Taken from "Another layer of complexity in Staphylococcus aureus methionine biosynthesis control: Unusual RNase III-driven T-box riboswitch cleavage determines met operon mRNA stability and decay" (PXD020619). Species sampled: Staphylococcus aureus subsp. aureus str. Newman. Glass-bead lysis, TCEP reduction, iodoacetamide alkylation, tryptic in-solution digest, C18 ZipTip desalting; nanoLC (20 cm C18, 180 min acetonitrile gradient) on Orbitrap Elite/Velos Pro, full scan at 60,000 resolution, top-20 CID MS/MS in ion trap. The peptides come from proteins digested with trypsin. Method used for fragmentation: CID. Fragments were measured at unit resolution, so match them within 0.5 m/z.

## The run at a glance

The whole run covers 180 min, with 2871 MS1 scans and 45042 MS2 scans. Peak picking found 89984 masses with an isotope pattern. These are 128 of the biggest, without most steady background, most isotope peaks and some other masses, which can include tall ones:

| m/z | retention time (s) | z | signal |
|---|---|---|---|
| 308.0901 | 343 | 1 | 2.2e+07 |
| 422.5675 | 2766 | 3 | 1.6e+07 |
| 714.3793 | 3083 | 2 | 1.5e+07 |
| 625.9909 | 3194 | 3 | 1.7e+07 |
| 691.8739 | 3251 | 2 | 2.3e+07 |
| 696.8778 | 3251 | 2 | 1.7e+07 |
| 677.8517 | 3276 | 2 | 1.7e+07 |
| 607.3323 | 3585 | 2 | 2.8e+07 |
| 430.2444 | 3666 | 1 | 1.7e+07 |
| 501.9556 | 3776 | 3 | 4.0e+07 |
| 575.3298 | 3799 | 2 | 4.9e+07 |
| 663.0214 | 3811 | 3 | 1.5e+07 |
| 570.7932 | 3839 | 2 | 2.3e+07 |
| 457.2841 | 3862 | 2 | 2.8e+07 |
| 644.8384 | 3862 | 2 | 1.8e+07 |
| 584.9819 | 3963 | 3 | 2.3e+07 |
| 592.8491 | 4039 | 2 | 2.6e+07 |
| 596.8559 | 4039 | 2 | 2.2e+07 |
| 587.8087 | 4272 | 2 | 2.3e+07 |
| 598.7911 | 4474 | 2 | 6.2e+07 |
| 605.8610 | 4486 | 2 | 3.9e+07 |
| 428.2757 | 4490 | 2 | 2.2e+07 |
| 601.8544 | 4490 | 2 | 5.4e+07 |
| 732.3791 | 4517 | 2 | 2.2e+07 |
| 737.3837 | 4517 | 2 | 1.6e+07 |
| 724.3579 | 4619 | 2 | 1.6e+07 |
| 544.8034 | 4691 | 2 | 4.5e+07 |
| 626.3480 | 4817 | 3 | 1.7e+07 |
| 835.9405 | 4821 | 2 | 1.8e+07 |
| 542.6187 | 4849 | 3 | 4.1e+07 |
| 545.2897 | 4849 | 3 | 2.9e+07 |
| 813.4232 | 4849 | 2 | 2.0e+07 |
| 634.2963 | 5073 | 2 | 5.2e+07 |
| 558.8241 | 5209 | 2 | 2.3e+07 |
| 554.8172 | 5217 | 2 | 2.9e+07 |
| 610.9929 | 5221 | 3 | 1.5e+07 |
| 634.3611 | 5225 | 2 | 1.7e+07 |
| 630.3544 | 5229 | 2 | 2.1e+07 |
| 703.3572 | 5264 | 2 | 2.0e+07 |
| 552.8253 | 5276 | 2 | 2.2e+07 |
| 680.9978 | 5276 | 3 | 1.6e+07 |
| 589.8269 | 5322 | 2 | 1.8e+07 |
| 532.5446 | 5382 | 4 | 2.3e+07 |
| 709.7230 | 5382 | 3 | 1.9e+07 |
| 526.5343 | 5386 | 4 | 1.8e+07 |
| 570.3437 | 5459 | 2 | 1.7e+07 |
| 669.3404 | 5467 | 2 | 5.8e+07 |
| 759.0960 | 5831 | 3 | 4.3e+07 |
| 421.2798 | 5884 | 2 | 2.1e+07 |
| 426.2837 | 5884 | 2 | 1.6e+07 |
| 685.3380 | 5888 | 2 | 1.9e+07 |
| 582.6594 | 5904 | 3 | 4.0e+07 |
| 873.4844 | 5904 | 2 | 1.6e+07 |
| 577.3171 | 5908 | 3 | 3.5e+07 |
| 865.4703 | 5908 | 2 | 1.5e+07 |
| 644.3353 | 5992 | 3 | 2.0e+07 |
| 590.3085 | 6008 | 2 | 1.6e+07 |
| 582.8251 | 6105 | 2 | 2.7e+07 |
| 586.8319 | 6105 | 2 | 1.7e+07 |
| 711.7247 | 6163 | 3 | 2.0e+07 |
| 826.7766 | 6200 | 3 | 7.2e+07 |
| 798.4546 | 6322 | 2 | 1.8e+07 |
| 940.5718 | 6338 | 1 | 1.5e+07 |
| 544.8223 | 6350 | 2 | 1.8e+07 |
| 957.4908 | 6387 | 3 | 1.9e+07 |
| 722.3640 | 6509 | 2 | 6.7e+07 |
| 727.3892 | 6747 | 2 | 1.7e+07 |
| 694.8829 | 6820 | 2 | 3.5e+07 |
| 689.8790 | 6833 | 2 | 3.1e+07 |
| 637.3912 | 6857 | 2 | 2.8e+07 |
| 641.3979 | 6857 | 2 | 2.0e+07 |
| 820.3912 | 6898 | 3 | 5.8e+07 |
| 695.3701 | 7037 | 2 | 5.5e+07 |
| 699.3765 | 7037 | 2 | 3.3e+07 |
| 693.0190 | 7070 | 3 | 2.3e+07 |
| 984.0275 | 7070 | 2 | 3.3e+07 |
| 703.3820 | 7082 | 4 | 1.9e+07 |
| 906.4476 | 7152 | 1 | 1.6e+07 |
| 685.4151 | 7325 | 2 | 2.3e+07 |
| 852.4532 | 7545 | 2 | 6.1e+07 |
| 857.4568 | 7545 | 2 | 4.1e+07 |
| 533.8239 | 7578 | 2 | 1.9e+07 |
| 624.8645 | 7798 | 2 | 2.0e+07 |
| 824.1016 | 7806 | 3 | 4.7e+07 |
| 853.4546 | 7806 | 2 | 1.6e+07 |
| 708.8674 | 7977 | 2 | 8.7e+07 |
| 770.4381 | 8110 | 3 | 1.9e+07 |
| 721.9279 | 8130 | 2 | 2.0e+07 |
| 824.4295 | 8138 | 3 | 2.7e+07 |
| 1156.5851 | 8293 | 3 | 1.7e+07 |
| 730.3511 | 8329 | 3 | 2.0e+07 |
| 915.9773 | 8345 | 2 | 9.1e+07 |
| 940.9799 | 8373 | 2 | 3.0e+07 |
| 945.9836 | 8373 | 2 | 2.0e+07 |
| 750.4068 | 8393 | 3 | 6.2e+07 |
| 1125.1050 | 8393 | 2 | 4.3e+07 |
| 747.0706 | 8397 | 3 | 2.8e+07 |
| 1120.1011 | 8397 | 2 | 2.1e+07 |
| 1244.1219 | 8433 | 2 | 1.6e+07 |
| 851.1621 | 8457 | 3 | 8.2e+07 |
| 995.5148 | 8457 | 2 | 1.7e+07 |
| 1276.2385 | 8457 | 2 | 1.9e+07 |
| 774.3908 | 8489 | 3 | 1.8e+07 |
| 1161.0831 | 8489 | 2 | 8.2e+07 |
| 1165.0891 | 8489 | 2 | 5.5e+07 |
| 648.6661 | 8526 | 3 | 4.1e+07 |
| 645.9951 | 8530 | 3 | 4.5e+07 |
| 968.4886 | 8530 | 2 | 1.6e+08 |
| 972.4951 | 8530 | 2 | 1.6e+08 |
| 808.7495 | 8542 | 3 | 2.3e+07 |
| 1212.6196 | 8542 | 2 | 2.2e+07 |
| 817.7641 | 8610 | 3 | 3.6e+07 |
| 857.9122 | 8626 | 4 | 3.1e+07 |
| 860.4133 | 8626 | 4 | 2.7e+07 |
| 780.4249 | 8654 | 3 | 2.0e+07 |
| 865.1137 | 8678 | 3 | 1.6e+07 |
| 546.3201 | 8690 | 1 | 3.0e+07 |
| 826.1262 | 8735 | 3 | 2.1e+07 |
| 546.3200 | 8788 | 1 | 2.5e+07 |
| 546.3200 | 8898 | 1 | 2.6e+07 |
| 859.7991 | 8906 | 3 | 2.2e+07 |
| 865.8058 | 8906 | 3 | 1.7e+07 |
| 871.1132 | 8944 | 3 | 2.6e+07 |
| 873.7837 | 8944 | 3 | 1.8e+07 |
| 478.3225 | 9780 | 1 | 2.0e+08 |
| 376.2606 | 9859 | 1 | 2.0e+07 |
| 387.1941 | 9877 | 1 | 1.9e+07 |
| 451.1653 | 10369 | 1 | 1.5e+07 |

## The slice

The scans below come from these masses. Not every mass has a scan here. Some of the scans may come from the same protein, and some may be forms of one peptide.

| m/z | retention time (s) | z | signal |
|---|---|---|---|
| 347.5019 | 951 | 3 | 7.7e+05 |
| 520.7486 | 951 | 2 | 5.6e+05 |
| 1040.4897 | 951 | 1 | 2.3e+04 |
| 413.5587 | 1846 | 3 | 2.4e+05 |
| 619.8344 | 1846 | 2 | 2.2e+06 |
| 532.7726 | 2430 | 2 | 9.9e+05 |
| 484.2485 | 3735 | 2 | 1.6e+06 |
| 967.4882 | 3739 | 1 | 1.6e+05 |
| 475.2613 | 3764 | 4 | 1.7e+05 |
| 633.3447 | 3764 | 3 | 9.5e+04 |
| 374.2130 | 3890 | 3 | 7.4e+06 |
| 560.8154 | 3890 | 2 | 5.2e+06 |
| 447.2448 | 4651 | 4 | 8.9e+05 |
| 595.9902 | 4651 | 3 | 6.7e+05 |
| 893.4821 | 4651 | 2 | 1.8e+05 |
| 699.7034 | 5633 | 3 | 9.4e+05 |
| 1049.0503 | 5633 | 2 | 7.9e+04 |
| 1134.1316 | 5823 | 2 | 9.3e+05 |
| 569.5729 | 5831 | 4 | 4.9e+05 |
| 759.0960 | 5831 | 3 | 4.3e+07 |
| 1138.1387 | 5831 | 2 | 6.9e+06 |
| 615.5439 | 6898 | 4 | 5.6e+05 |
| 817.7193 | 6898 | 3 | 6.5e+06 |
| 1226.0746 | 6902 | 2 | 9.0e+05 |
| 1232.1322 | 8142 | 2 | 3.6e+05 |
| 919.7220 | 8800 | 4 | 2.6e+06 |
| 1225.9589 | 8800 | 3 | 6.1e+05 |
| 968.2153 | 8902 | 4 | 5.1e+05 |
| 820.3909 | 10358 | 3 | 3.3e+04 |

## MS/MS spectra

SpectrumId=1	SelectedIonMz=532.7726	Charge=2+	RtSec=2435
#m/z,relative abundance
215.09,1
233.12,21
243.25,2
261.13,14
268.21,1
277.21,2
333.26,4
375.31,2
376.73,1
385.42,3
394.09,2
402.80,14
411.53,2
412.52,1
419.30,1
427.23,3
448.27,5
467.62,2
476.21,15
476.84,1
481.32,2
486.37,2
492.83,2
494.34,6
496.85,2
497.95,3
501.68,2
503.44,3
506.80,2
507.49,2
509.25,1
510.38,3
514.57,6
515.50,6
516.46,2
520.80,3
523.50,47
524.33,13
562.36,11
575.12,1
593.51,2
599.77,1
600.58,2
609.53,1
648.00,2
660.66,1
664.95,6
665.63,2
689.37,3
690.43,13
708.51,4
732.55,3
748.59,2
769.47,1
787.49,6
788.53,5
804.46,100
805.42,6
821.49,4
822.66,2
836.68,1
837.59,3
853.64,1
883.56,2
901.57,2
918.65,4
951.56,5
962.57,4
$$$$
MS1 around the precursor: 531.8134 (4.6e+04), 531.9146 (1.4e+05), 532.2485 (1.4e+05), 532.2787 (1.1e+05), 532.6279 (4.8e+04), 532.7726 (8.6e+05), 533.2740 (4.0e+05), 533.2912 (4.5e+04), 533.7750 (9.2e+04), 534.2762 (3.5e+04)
Top candidate: LFNQNDSVK
Chance of being right: 99%
Peak assignments: 233.12 = a2; 243.25 = b2-H2O; 261.13 = b2; 333.26 = y3; 375.31 = b3; 402.80 = y7²⁺; 448.27 = y4; 476.21 = y8²⁺; 486.37 = b4-NH3; 503.44 = b4; 523.50 = precursor-H2O²⁺; 562.36 = y5; 690.43 = y6; 787.49 = y7-NH3; 804.46 = y7; 805.42 = y7 M+1; 918.65 = b8; 951.56 = y8

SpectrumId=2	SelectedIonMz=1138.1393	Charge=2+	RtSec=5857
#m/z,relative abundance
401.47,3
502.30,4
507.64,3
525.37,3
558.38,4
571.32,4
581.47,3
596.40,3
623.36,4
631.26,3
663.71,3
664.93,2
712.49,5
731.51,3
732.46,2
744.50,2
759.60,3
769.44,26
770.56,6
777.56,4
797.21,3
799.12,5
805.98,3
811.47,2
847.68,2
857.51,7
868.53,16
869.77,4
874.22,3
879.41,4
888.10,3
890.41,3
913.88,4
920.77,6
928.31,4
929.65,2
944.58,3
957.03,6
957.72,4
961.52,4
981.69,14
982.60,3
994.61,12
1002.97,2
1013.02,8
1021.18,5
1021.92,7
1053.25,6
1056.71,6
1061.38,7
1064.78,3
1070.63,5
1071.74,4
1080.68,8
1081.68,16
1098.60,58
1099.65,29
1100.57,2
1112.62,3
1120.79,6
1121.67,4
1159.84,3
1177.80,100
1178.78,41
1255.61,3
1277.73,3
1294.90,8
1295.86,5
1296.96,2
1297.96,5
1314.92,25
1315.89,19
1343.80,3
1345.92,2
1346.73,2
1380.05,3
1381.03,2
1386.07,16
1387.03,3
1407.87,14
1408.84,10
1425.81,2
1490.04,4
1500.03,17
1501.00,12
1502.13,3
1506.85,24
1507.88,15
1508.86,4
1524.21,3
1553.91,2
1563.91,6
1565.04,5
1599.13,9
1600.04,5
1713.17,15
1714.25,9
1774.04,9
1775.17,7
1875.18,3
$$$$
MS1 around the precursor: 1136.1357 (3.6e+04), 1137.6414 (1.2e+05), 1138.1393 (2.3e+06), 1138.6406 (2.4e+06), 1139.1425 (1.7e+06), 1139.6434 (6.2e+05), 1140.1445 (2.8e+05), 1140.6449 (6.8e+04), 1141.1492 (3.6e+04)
Top candidate: YAQSLNVNAHPVIVGPITFVK(+8)
Chance of being right: 99%
Peak assignments: 401.47 = y3; 502.30 = y4; 712.49 = y6; 769.44 = y7; 770.56 = y7 M+1; 868.53 = y8; 890.41 = b8; 944.58 = b9-NH3; 961.52 = b9; 981.69 = y9; 982.60 = y9 M+1; 1070.63 = a10; 1080.68 = y10; 1081.68 = b10-NH3; 1098.60 = b10; 1099.65 = b10 M+1; 1159.84 = y11-H2O; 1177.80 = y11; 1178.78 = y11 M+1; 1277.73 = b12-NH3; 1294.90 = b12; 1295.86 = b12 M+1; 1314.92 = y12; 1315.89 = y12 M+1; 1386.07 = y13; 1387.03 = y13 M+1; 1407.87 = b13; 1408.84 = b13 M+1; 1500.03 = y14; 1501.00 = y14 M+1; 1506.85 = b14; 1507.88 = b14 M+1; 1563.91 = b15; 1565.04 = b15 M+1; 1599.13 = y15; 1600.04 = y15 M+1; 1713.17 = y16; 1714.25 = y16 M+1; 1774.04 = b17; 1775.17 = b17 M+1; 1875.18 = b18

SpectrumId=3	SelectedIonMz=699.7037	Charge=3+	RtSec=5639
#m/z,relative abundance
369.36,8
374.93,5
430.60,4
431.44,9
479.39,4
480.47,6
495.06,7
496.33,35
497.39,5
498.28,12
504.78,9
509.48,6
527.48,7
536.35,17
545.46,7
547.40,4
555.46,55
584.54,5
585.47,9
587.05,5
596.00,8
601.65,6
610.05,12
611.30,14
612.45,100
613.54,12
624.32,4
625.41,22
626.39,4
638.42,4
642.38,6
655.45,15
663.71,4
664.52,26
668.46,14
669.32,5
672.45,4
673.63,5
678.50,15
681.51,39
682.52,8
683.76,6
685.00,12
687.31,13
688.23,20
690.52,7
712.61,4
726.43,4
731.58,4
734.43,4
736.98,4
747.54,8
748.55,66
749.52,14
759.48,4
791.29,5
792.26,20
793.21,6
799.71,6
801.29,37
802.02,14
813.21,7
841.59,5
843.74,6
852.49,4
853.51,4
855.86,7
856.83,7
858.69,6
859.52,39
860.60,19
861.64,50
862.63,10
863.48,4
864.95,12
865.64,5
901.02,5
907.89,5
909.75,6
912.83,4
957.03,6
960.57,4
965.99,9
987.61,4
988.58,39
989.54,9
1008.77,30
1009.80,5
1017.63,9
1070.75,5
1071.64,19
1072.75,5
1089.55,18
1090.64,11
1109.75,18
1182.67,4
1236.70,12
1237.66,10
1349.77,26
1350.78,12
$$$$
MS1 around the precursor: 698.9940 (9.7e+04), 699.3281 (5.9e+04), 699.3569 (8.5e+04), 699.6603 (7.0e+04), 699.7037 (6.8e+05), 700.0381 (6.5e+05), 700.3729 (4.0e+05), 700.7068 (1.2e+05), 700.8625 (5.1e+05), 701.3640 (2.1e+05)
Top candidate: R(+10)ITDEAYETFLK(+8)NEIAR(+10)
Chance of being right: 99%
Peak assignments: 369.36 = y3; 431.44 = y7²⁺; 479.39 = b4-NH3; 480.47 = y4-H2O; 496.33 = b4; 497.39 = b4 M+1; 498.28 = y4; 504.78 = y8²⁺; 536.35 = b9-H2O²⁺; 545.46 = b9²⁺; 555.46 = y9²⁺; 610.05 = b10-H2O²⁺; 612.45 = y5; 613.54 = y5 M+1; 625.41 = b5; 626.39 = b5 M+1; 668.46 = a6; 678.50 = b6-H2O; 736.98 = y12²⁺; 748.55 = y6; 749.52 = y6 M+1; 801.29 = y13²⁺; 841.59 = b7-H2O; 859.52 = b7; 860.60 = b7 M+1; 861.64 = y7; 862.63 = y7 M+1; 864.95 = b14²⁺; 909.75 = y15²⁺; 965.99 = y16²⁺; 988.58 = b8; 989.54 = b8 M+1; 1008.77 = y8; 1009.80 = y8 M+1; 1071.64 = b9-H2O; 1072.75 = b9-H2O M+1; 1089.55 = b9; 1090.64 = b9 M+1; 1109.75 = y9; 1236.70 = b10; 1237.66 = b10 M+1; 1349.77 = b11; 1350.78 = b11 M+1

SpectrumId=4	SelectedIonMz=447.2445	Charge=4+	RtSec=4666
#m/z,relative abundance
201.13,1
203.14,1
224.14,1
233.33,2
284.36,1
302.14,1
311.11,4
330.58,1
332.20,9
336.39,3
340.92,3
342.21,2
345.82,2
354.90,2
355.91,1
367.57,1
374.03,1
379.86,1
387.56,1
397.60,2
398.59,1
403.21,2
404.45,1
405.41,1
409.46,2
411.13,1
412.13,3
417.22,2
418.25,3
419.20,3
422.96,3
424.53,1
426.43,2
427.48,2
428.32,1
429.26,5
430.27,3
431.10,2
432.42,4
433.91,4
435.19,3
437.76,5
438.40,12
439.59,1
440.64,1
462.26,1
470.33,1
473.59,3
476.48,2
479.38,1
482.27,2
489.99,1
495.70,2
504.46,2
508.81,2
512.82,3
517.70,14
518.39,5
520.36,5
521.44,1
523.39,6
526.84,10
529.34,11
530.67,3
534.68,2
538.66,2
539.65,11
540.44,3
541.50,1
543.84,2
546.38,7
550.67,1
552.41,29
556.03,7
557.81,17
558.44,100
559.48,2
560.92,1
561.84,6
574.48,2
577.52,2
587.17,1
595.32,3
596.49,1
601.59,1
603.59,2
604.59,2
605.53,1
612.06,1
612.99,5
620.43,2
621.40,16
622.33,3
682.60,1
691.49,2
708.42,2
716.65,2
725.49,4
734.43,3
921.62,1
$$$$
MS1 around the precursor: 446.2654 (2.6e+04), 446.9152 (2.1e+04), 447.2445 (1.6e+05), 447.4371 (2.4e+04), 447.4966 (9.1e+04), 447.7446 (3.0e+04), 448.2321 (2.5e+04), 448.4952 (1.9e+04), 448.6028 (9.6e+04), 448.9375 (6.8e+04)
Top candidate: ISK(+8)EELDQTLTDLHK(+8)
Chance of being right: 99%
Peak assignments: 418.25 = y7²⁺; 438.40 = a4; 517.70 = b9-H2O²⁺; 520.36 = y4; 521.44 = y4 M+1; 526.84 = b9²⁺; 529.34 = y13³⁺; 539.65 = y9²⁺; 552.41 = y14-H2O³⁺; 558.44 = y14³⁺; 595.32 = b5; 596.49 = b5 M+1; 621.40 = y5; 622.33 = y5 M+1; 725.49 = y12²⁺; 734.43 = y6

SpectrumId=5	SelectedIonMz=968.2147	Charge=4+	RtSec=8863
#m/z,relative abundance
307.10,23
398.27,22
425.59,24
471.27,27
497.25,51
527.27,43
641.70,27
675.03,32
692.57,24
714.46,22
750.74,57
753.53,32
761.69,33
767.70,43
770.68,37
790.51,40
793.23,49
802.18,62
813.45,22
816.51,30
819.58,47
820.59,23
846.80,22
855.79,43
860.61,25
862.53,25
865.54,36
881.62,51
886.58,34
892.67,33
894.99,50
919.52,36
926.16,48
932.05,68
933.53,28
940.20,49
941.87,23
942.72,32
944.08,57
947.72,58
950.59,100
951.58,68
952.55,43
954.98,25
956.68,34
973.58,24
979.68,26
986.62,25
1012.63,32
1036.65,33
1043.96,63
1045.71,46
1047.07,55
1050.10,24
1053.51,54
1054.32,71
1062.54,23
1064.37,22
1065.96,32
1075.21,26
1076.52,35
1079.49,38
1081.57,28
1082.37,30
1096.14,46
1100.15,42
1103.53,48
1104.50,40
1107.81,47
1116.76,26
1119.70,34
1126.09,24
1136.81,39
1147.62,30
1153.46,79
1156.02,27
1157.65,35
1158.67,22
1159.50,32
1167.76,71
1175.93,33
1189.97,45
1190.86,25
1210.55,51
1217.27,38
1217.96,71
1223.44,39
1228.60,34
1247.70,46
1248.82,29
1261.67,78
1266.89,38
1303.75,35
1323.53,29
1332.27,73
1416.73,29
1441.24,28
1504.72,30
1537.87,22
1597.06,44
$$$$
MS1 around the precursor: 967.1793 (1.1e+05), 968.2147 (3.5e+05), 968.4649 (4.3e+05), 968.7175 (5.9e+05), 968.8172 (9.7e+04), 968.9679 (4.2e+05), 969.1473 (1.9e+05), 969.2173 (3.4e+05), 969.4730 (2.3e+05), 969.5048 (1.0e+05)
Top candidate: no reliable match

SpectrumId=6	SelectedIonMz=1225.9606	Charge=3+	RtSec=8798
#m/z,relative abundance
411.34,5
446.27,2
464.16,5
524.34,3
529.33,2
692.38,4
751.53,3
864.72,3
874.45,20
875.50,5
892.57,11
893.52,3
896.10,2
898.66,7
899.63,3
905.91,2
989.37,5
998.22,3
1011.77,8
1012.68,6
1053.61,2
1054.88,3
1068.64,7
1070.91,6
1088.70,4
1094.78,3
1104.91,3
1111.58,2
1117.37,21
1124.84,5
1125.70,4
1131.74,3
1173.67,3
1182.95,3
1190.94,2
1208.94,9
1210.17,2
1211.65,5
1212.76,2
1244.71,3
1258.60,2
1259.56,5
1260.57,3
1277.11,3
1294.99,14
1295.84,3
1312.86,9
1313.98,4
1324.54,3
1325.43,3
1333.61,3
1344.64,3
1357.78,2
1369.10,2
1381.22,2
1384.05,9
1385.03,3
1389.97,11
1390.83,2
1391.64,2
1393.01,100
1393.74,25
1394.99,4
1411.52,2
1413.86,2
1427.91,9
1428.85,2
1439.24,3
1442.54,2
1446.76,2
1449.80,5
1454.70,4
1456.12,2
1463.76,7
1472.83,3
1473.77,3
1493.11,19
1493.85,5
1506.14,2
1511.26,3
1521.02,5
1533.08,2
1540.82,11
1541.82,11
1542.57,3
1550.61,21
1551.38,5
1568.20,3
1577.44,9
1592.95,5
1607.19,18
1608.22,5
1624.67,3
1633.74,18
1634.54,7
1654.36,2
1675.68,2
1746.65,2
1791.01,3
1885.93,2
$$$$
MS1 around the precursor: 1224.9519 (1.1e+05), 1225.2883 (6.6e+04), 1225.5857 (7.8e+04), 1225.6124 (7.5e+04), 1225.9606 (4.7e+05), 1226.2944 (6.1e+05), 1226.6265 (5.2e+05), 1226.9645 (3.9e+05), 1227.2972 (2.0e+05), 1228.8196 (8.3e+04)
Top candidate: YYHLDSIPVGDFSLYDHILDTSLLFNIIPER(+10)
Chance of being right: 99%
Peak assignments: 411.34 = y3; 524.34 = y4; 692.38 = b5; 751.53 = y6; 874.45 = b7-H2O; 875.50 = b7-H2O M+1; 892.57 = b7; 893.52 = b7 M+1; 898.66 = y7; 899.63 = y7 M+1; 1011.77 = y8; 1012.68 = y8 M+1; 1068.64 = b18²⁺; 1088.70 = b9; 1117.37 = y29³⁺; 1124.84 = y9; 1208.94 = y20²⁺; 1294.99 = y22²⁺; 1312.86 = y11; 1313.98 = y11 M+1; 1384.05 = y24-H2O²⁺; 1389.97 = b24²⁺; 1393.01 = y24²⁺; 1427.91 = y12; 1428.85 = y12 M+1; 1493.11 = y26²⁺; 1540.82 = y13; 1541.82 = y13 M+1; 1550.61 = y27²⁺; 1607.19 = y28²⁺; 1633.74 = b28²⁺; 1675.68 = y29²⁺; 1746.65 = b30²⁺; 1885.93 = b16

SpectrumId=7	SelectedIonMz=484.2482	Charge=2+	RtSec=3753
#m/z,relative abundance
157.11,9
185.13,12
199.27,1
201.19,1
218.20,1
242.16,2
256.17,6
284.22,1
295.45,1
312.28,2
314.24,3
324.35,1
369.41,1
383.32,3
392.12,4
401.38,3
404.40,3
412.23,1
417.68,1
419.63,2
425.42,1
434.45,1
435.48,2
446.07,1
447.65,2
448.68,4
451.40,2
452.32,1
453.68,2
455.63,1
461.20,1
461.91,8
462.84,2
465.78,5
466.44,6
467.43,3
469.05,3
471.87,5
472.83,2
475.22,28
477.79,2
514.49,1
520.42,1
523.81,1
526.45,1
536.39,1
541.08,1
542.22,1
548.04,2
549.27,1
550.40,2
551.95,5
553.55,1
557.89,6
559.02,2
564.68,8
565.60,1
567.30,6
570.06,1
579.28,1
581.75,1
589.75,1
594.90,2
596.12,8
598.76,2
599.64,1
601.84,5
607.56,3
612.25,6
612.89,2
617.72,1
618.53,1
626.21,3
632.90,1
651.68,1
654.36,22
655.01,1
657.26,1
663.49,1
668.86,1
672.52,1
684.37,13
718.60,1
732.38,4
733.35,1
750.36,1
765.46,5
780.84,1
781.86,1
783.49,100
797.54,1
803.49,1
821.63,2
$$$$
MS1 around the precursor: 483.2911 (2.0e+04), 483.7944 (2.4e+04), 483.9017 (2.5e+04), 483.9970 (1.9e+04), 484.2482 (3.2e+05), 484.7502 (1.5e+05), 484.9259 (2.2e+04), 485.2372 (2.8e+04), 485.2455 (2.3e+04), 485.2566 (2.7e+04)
Top candidate: AIESYWAK
Chance of being right: 99%
Peak assignments: 157.11 = a2; 185.13 = b2; 314.24 = b3; 401.38 = b4; 404.40 = y3; 475.22 = precursor-H2O²⁺; 567.30 = y4; 654.36 = y5; 732.38 = b6-H2O; 733.35 = b6-H2O M+1; 765.46 = y6-H2O; 783.49 = y6

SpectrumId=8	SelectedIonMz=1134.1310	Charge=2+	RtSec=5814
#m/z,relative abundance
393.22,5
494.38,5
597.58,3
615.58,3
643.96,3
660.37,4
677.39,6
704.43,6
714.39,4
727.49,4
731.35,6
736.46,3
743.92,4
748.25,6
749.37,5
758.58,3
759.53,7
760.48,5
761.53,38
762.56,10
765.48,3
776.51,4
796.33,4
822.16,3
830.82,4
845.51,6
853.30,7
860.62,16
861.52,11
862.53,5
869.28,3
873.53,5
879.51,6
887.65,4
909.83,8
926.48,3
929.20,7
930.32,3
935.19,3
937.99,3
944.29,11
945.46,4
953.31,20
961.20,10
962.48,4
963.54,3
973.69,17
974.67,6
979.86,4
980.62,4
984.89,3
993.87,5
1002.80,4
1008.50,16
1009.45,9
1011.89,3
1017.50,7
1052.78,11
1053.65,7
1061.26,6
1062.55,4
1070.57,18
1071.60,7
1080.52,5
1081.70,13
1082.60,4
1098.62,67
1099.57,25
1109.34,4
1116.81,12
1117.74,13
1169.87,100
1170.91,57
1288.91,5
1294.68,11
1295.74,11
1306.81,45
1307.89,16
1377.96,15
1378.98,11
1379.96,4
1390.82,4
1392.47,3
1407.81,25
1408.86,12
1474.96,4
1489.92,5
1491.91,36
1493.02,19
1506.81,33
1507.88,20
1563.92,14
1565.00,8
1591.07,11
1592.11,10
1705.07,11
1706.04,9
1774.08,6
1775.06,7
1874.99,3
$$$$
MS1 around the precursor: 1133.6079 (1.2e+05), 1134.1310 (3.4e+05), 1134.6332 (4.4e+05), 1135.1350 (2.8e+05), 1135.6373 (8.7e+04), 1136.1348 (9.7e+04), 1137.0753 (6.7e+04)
Compared with scan 2, this peptide measures about 8.02 Da lighter. Recurring here: scan 2's b10, b12, b13, b14, b15, b17 and b18. Moved by the same mass: that scan's y3 to 393.22, y4 to 494.38, y6 to 704.43, y7 to 761.53, y8 to 860.62.
Top candidate: YAQSLNVNAHPVIVGPITFVK
Chance of being right: 99%
Peak assignments: 393.22 = y3; 494.38 = y4; 660.37 = b6-NH3; 677.39 = b6; 704.43 = y6; 758.58 = b7-H2O; 759.53 = b7-NH3; 760.48 = b7-NH3 M+1; 761.53 = y7; 762.56 = y7 M+1; 776.51 = b7; 860.62 = y8; 861.52 = y8 M+1; 873.53 = b8-NH3; 909.83 = y17²⁺; 944.29 = y18-H2O²⁺; 953.31 = y18²⁺; 973.69 = y9; 974.67 = y9 M+1; 1052.78 = y20²⁺; 1070.57 = a10; 1080.52 = b10-H2O; 1098.62 = b10; 1099.57 = b10 M+1; 1169.87 = y11; 1170.91 = y11 M+1; 1288.91 = y12-H2O; 1294.68 = b12; 1306.81 = y12; 1307.89 = y12 M+1; 1377.96 = y13; 1378.98 = y13 M+1; 1390.82 = b13-NH3; 1407.81 = b13; 1408.86 = b13 M+1; 1474.96 = y14-NH3; 1489.92 = b14-NH3; 1491.91 = y14; 1493.02 = y14 M+1; 1506.81 = b14; 1507.88 = b14 M+1; 1563.92 = b15; 1565.00 = b15 M+1; 1591.07 = y15; 1592.11 = y15 M+1; 1705.07 = y16; 1706.04 = y16 M+1; 1774.08 = b17; 1775.06 = b17 M+1; 1874.99 = b18

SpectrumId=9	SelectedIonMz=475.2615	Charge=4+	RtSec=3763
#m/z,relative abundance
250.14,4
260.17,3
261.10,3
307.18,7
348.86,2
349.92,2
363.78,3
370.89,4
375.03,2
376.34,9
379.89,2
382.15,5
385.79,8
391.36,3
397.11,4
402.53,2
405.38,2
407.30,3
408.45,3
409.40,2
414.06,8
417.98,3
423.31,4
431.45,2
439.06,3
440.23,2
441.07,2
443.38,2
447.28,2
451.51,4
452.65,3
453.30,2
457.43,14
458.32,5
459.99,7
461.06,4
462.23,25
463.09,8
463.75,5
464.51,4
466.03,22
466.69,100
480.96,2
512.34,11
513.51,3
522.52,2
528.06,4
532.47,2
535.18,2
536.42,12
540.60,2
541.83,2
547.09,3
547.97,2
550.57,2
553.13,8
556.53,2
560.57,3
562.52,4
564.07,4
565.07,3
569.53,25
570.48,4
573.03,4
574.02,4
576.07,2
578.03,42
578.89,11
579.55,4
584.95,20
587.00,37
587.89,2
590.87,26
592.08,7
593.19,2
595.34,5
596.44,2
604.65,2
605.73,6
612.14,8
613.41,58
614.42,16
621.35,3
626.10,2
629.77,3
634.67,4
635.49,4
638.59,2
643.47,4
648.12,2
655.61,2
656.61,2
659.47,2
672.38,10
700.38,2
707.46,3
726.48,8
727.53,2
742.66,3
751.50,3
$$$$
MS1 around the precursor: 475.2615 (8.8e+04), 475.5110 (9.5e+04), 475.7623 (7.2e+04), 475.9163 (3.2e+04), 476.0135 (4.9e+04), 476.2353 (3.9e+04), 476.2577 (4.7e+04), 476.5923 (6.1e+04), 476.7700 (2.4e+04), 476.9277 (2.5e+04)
Top candidate: KISKEELDQTLTDLHK
Chance of being right: 99%
Peak assignments: 457.43 = b4; 458.32 = b4 M+1; 512.34 = y4; 513.51 = y4 M+1; 569.53 = b5-NH3; 570.48 = b5-NH3 M+1; 578.03 = b10-H2O²⁺; 584.95 = b15³⁺ or y15-H2O³⁺; 587.00 = b10²⁺; 590.87 = y15³⁺; 613.41 = y5; 614.42 = y5 M+1; 726.48 = y6; 727.53 = y6 M+1

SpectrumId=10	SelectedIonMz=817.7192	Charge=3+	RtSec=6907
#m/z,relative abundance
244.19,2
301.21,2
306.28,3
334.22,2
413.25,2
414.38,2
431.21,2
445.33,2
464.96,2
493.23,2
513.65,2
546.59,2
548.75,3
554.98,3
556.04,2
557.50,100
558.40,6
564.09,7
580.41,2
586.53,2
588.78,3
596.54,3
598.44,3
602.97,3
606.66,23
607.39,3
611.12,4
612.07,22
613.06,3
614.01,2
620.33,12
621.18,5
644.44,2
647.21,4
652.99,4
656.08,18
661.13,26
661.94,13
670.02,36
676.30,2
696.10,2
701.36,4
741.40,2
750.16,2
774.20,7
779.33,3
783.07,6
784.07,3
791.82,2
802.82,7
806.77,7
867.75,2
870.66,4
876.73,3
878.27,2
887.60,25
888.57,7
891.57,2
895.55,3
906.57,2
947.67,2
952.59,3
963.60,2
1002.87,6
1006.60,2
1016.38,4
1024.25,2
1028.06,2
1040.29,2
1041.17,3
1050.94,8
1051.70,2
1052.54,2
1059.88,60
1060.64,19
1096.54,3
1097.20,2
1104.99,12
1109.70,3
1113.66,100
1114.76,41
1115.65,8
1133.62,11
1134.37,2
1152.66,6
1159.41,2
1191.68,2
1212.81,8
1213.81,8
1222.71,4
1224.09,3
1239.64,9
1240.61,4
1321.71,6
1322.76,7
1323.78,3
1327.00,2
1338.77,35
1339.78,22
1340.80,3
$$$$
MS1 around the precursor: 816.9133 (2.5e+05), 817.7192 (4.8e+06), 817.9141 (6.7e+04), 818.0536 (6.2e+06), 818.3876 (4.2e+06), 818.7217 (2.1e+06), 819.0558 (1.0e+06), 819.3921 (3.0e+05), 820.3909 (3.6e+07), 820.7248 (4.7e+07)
Top candidate: WFNTNYHYIVPEWDNVEPK
Chance of being right: 99%
Peak assignments: 306.28 = a2; 334.22 = b2; 557.50 = y9²⁺; 606.66 = y10²⁺; 620.33 = b9²⁺; 661.13 = b10-H2O²⁺; 670.02 = b10²⁺; 783.07 = b12²⁺; 887.60 = y7; 888.57 = y7 M+1; 1040.29 = b16²⁺; 1050.94 = y17-H2O²⁺ or y17-NH3²⁺; 1059.88 = y17²⁺; 1104.99 = b17²⁺; 1113.66 = y9; 1114.76 = y9 M+1; 1212.81 = y10; 1213.81 = y10 M+1; 1239.64 = b9; 1240.61 = b9 M+1; 1321.71 = b10-NH3; 1338.77 = b10; 1339.78 = b10 M+1

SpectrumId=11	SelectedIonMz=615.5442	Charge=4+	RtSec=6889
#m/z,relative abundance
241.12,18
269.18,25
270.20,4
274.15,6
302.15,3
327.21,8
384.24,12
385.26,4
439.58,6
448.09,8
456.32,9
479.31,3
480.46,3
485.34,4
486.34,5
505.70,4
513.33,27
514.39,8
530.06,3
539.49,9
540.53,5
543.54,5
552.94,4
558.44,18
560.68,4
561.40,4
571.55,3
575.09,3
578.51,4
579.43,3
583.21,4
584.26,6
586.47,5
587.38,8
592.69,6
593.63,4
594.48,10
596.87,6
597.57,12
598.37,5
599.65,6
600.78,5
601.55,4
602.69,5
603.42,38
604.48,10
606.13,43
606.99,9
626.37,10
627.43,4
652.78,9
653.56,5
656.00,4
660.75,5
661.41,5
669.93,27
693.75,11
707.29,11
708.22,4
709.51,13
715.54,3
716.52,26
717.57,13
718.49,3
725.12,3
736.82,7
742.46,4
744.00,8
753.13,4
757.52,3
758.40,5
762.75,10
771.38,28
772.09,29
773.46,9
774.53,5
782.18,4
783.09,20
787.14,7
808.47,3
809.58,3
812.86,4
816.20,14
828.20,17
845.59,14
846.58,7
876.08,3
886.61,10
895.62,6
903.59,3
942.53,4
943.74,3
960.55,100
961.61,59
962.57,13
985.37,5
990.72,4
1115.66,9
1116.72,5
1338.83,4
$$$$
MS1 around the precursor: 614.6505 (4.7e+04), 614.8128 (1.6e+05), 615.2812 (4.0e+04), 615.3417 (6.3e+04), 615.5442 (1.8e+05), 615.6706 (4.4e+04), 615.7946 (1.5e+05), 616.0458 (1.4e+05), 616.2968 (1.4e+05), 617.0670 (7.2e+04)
Top candidate: no reliable match

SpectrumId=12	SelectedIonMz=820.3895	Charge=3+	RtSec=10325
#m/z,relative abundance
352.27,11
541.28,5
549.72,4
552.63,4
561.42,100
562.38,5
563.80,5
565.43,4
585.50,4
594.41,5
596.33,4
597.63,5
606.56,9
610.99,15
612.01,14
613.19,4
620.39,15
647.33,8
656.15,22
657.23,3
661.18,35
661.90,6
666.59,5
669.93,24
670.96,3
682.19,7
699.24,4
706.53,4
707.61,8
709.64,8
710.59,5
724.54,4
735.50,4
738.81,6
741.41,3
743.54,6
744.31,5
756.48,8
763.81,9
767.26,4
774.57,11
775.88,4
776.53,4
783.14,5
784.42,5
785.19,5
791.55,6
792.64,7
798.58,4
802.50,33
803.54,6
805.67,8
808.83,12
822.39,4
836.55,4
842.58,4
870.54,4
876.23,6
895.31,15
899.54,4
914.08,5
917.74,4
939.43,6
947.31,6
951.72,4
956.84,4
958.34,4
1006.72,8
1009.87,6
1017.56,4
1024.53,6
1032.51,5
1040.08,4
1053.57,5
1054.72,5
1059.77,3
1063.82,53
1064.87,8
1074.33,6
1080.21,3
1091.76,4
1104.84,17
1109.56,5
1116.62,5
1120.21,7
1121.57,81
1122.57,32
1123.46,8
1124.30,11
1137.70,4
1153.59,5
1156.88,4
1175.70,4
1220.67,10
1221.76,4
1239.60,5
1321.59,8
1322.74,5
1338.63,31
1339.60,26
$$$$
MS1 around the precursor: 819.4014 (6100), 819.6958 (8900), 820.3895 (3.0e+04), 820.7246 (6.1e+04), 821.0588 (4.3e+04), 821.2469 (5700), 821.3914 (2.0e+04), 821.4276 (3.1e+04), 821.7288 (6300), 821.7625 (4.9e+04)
Relative to scan 10, the neutral mass is about 8.01 Da heavier. Shared peaks include that scan's b9, b9²⁺, b10, b10²⁺ and b17²⁺. Moved by the same mass, divided by the ion's charge: that scan's y7 to 895.31, y9 to 1121.57, y9²⁺ to 561.42, y10 to 1220.67, y10²⁺ to 610.99.
Top candidate: WFNTNYHYIVPEWDNVEPK(+8)
Chance of being right: 99%
Peak assignments: 561.42 = y9²⁺; 594.41 = y5; 610.99 = y10²⁺; 620.39 = b9²⁺; 661.18 = b10-H2O²⁺ or b10-NH3²⁺; 669.93 = b10²⁺; 808.83 = y13-H2O²⁺ or y13-NH3²⁺; 895.31 = y7; 1024.53 = y8; 1063.82 = y17²⁺; 1104.84 = b17²⁺; 1121.57 = y9; 1122.57 = y9 M+1; 1220.67 = y10; 1221.76 = y10 M+1; 1239.60 = b9; 1321.59 = b10-NH3; 1322.74 = b10-NH3 M+1; 1338.63 = b10; 1339.60 = b10 M+1

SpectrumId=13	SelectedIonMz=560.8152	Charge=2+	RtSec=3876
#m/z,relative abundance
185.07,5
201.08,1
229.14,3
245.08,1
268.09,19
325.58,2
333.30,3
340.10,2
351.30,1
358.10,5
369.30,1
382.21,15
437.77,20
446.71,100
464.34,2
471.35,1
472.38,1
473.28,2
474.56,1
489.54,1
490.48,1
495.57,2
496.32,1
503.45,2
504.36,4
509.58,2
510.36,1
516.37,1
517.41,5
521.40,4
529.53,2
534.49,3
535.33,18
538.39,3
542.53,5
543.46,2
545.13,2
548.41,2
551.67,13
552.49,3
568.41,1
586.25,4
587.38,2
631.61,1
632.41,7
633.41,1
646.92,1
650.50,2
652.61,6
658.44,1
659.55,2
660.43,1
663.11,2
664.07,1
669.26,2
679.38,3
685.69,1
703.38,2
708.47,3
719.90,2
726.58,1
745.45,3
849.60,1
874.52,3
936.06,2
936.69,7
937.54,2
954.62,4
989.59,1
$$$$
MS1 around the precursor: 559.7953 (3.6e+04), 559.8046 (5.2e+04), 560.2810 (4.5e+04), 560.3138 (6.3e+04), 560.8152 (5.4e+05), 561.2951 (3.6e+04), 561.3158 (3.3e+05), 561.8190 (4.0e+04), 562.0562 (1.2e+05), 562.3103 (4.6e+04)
Top candidate: LDELDALR(+10)R(+10)
Chance of being right: 99%
Peak assignments: 185.07 = y1; 229.14 = b2; 268.09 = y4²⁺; 325.58 = y5²⁺; 333.30 = y2-H2O; 340.10 = b3-H2O; 358.10 = b3; 382.21 = y6²⁺; 437.77 = y7-H2O²⁺; 446.71 = y7²⁺; 504.36 = y8²⁺; 517.41 = y4-H2O; 535.33 = y4; 551.67 = precursor-H2O²⁺; 586.25 = b5; 632.41 = y5-H2O; 633.41 = y5-H2O M+1; 650.50 = y5; 745.45 = y6-H2O; 874.52 = y7-H2O

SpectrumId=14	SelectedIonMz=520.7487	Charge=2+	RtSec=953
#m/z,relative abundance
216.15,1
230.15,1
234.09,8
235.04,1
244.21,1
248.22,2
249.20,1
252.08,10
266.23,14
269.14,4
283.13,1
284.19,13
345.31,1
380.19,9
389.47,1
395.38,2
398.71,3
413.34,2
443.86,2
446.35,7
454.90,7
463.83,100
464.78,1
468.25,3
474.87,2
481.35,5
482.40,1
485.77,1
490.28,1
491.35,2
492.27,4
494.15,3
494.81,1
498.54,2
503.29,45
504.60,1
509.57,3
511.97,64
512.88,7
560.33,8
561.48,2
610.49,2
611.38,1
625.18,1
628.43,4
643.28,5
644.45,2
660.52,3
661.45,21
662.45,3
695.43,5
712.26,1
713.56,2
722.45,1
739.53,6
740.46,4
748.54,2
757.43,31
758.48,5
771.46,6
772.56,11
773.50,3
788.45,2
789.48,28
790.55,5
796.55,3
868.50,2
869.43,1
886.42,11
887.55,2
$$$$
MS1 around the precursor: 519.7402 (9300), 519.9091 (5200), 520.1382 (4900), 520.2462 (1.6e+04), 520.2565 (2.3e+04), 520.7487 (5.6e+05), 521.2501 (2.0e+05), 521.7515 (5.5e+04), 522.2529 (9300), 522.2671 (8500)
Top candidate: GGHQTFEEK(+8)
Chance of being right: 99%
Peak assignments: 234.09 = b3-H2O; 252.08 = b3; 266.23 = y2-H2O; 284.19 = y2; 380.19 = b4; 413.34 = y3; 463.83 = y7²⁺; 481.35 = b5; 482.40 = b5 M+1; 492.27 = y8²⁺; 511.97 = precursor-H2O²⁺; 560.33 = y4; 561.48 = y4 M+1; 628.43 = b6; 661.45 = y5; 662.45 = y5 M+1; 757.43 = b7; 758.48 = b7 M+1; 771.46 = y6-H2O; 789.48 = y6; 790.55 = y6 M+1; 868.50 = b8-H2O; 886.42 = b8; 887.55 = b8 M+1

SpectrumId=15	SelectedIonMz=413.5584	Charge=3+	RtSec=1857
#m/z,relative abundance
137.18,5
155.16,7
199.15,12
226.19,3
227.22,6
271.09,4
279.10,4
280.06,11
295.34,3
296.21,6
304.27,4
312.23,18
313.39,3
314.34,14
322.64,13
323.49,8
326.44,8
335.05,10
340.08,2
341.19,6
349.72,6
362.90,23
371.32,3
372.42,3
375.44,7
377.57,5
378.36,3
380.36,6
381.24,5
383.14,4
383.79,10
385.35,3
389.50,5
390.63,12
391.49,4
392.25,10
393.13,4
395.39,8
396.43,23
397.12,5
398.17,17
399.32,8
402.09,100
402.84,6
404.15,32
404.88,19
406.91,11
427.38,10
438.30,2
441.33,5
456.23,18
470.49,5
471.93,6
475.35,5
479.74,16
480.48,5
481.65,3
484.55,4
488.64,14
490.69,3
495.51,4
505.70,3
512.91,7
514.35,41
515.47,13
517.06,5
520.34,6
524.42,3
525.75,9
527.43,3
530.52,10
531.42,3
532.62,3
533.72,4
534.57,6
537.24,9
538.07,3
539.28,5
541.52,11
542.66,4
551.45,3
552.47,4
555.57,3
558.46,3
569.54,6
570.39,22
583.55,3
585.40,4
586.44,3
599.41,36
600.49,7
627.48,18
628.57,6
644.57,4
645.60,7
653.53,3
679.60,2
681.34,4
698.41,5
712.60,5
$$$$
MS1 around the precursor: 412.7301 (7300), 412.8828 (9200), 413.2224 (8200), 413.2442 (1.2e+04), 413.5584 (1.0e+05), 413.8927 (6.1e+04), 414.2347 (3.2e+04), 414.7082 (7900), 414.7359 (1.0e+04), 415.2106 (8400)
Top candidate: R(+10)LFNQNDSVK(+8)
Chance of being right: 99%
Peak assignments: 155.16 = y1; 392.25 = b6²⁺; 406.91 = y7²⁺; 427.38 = b3; 456.23 = y4; 537.24 = y9²⁺; 541.52 = b4; 542.66 = b4 M+1; 570.39 = y5; 698.41 = y6

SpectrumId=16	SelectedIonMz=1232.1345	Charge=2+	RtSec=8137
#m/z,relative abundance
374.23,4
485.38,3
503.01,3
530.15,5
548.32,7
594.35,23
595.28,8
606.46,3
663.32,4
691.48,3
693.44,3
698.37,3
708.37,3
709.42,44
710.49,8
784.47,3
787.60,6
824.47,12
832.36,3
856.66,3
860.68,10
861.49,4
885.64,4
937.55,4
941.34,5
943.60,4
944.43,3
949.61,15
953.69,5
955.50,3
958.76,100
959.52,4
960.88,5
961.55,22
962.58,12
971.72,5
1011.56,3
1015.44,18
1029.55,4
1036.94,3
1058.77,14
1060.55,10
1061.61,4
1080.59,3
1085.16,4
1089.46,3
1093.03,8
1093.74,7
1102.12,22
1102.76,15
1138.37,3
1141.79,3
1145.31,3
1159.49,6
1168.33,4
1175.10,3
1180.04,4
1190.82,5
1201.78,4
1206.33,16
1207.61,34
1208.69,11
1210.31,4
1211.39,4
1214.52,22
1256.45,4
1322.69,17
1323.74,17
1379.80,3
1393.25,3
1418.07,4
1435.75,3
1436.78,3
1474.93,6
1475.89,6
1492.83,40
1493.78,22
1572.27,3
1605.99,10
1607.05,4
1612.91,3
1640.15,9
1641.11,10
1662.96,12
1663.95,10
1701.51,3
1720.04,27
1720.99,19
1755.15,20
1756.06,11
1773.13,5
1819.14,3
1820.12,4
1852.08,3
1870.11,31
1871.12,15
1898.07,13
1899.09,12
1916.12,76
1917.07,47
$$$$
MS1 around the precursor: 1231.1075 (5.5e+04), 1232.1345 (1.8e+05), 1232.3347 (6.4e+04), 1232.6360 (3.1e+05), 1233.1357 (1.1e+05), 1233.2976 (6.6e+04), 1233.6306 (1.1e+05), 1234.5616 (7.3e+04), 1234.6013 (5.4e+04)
Top candidate: FLSSLPVGGIGLDFVHDN(deam)GYNLK
Chance of being right: 50%
Other possibilities: FLSSLPVGGLGLDFVHDN(deam)GYNLK - 50%
I/L variants: identical fragment masses.
Peak assignments, taking the likeliest candidate: 374.23 = y3; 548.32 = b5; 594.35 = y5; 595.28 = y5 M+1; 691.48 = y6-H2O; 709.42 = y6; 710.49 = y6 M+1; 824.47 = y7; 860.68 = y16²⁺; 949.61 = y18-H2O²⁺; 953.69 = b10-H2O; 958.76 = y18²⁺; 961.55 = y8; 962.58 = y8 M+1; 971.72 = b10; 1015.44 = y19²⁺; 1058.77 = y20²⁺; 1060.55 = y9; 1061.61 = y9 M+1; 1102.12 = y21²⁺; 1141.79 = b12; 1207.61 = y10; 1208.69 = y10 M+1; 1322.69 = y11; 1323.74 = y11 M+1; 1435.75 = y12; 1436.78 = y12 M+1; 1475.89 = y13-NH3; 1492.83 = y13; 1493.78 = y13 M+1; 1605.99 = y14; 1607.05 = y14 M+1; 1640.15 = b16; 1641.11 = b16 M+1; 1662.96 = y15; 1663.95 = y15 M+1; 1720.04 = y16; 1720.99 = y16 M+1; 1755.15 = b17; 1756.06 = b17 M+1; 1819.14 = y17; 1820.12 = y17 M+1; 1852.08 = b18-H2O; 1870.11 = b18; 1871.12 = b18 M+1; 1898.07 = y18-H2O; 1899.09 = y18-H2O M+1; 1916.12 = y18; 1917.07 = y18 M+1

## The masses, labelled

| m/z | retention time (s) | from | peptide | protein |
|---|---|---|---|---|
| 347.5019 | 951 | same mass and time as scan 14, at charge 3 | GGHQTFEEK(+8) | metE |
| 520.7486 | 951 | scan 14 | GGHQTFEEK(+8) | metE |
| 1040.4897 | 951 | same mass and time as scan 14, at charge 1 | GGHQTFEEK(+8) | metE |
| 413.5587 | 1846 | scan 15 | R(+10)LFNQNDSVK(+8) | metE |
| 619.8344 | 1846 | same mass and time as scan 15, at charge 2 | R(+10)LFNQNDSVK(+8) | metE |
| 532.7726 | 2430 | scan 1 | LFNQNDSVK | metE |
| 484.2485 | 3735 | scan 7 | AIESYWAK | metE |
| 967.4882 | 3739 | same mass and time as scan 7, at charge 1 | AIESYWAK | metE |
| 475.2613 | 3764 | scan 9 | KISKEELDQTLTDLHK | metE |
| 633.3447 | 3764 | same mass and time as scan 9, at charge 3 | KISKEELDQTLTDLHK | metE |
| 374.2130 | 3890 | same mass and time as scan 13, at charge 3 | LDELDALR(+10)R(+10) | metE |
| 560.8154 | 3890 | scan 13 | LDELDALR(+10)R(+10) | metE |
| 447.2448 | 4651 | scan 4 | ISK(+8)EELDQTLTDLHK(+8) | metE |
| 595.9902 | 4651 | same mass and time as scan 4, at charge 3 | ISK(+8)EELDQTLTDLHK(+8) | metE |
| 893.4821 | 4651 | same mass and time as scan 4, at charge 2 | ISK(+8)EELDQTLTDLHK(+8) | metE |
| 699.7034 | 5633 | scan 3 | R(+10)ITDEAYETFLK(+8)NEIAR(+10) | metE |
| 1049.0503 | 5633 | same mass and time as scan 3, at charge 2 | R(+10)ITDEAYETFLK(+8)NEIAR(+10) | metE |
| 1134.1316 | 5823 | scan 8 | YAQSLNVNAHPVIVGPITFVK | metE |
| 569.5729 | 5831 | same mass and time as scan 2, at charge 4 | YAQSLNVNAHPVIVGPITFVK(+8) | metE |
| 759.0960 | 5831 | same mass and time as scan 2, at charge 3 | YAQSLNVNAHPVIVGPITFVK(+8) | metE |
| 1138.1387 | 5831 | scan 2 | YAQSLNVNAHPVIVGPITFVK(+8) | metE |
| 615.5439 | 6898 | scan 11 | not assigned | - |
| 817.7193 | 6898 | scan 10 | WFNTNYHYIVPEWDNVEPK | metE |
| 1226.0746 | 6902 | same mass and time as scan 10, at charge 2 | WFNTNYHYIVPEWDNVEPK | metE |
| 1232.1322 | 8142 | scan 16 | FLSSLPVGGIGLDFVHDN(deam)GYNLK (I or L uncertain) | metE |
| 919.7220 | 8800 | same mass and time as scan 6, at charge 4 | YYHLDSIPVGDFSLYDHILDTSLLFNIIPER(+10) | metE |
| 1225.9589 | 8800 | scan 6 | YYHLDSIPVGDFSLYDHILDTSLLFNIIPER(+10) | metE |
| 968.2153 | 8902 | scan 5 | not assigned | - |
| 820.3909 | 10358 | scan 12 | WFNTNYHYIVPEWDNVEPK(+8) | metE |

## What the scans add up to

- Scans 1, 2, 3, 4, 6, 7, 8, 9, 10, 12, 13, 14, 15 and 16: 12 peptides of 5-methyltetrahydropteroyltriglutamate--homocysteine methyltransferase (metE, A6QE38). These scans cover residues 23-46, 54-84, 113-131, 143-163, 167-175, 246-268, 348-365 and 440-456 of its 742 residues.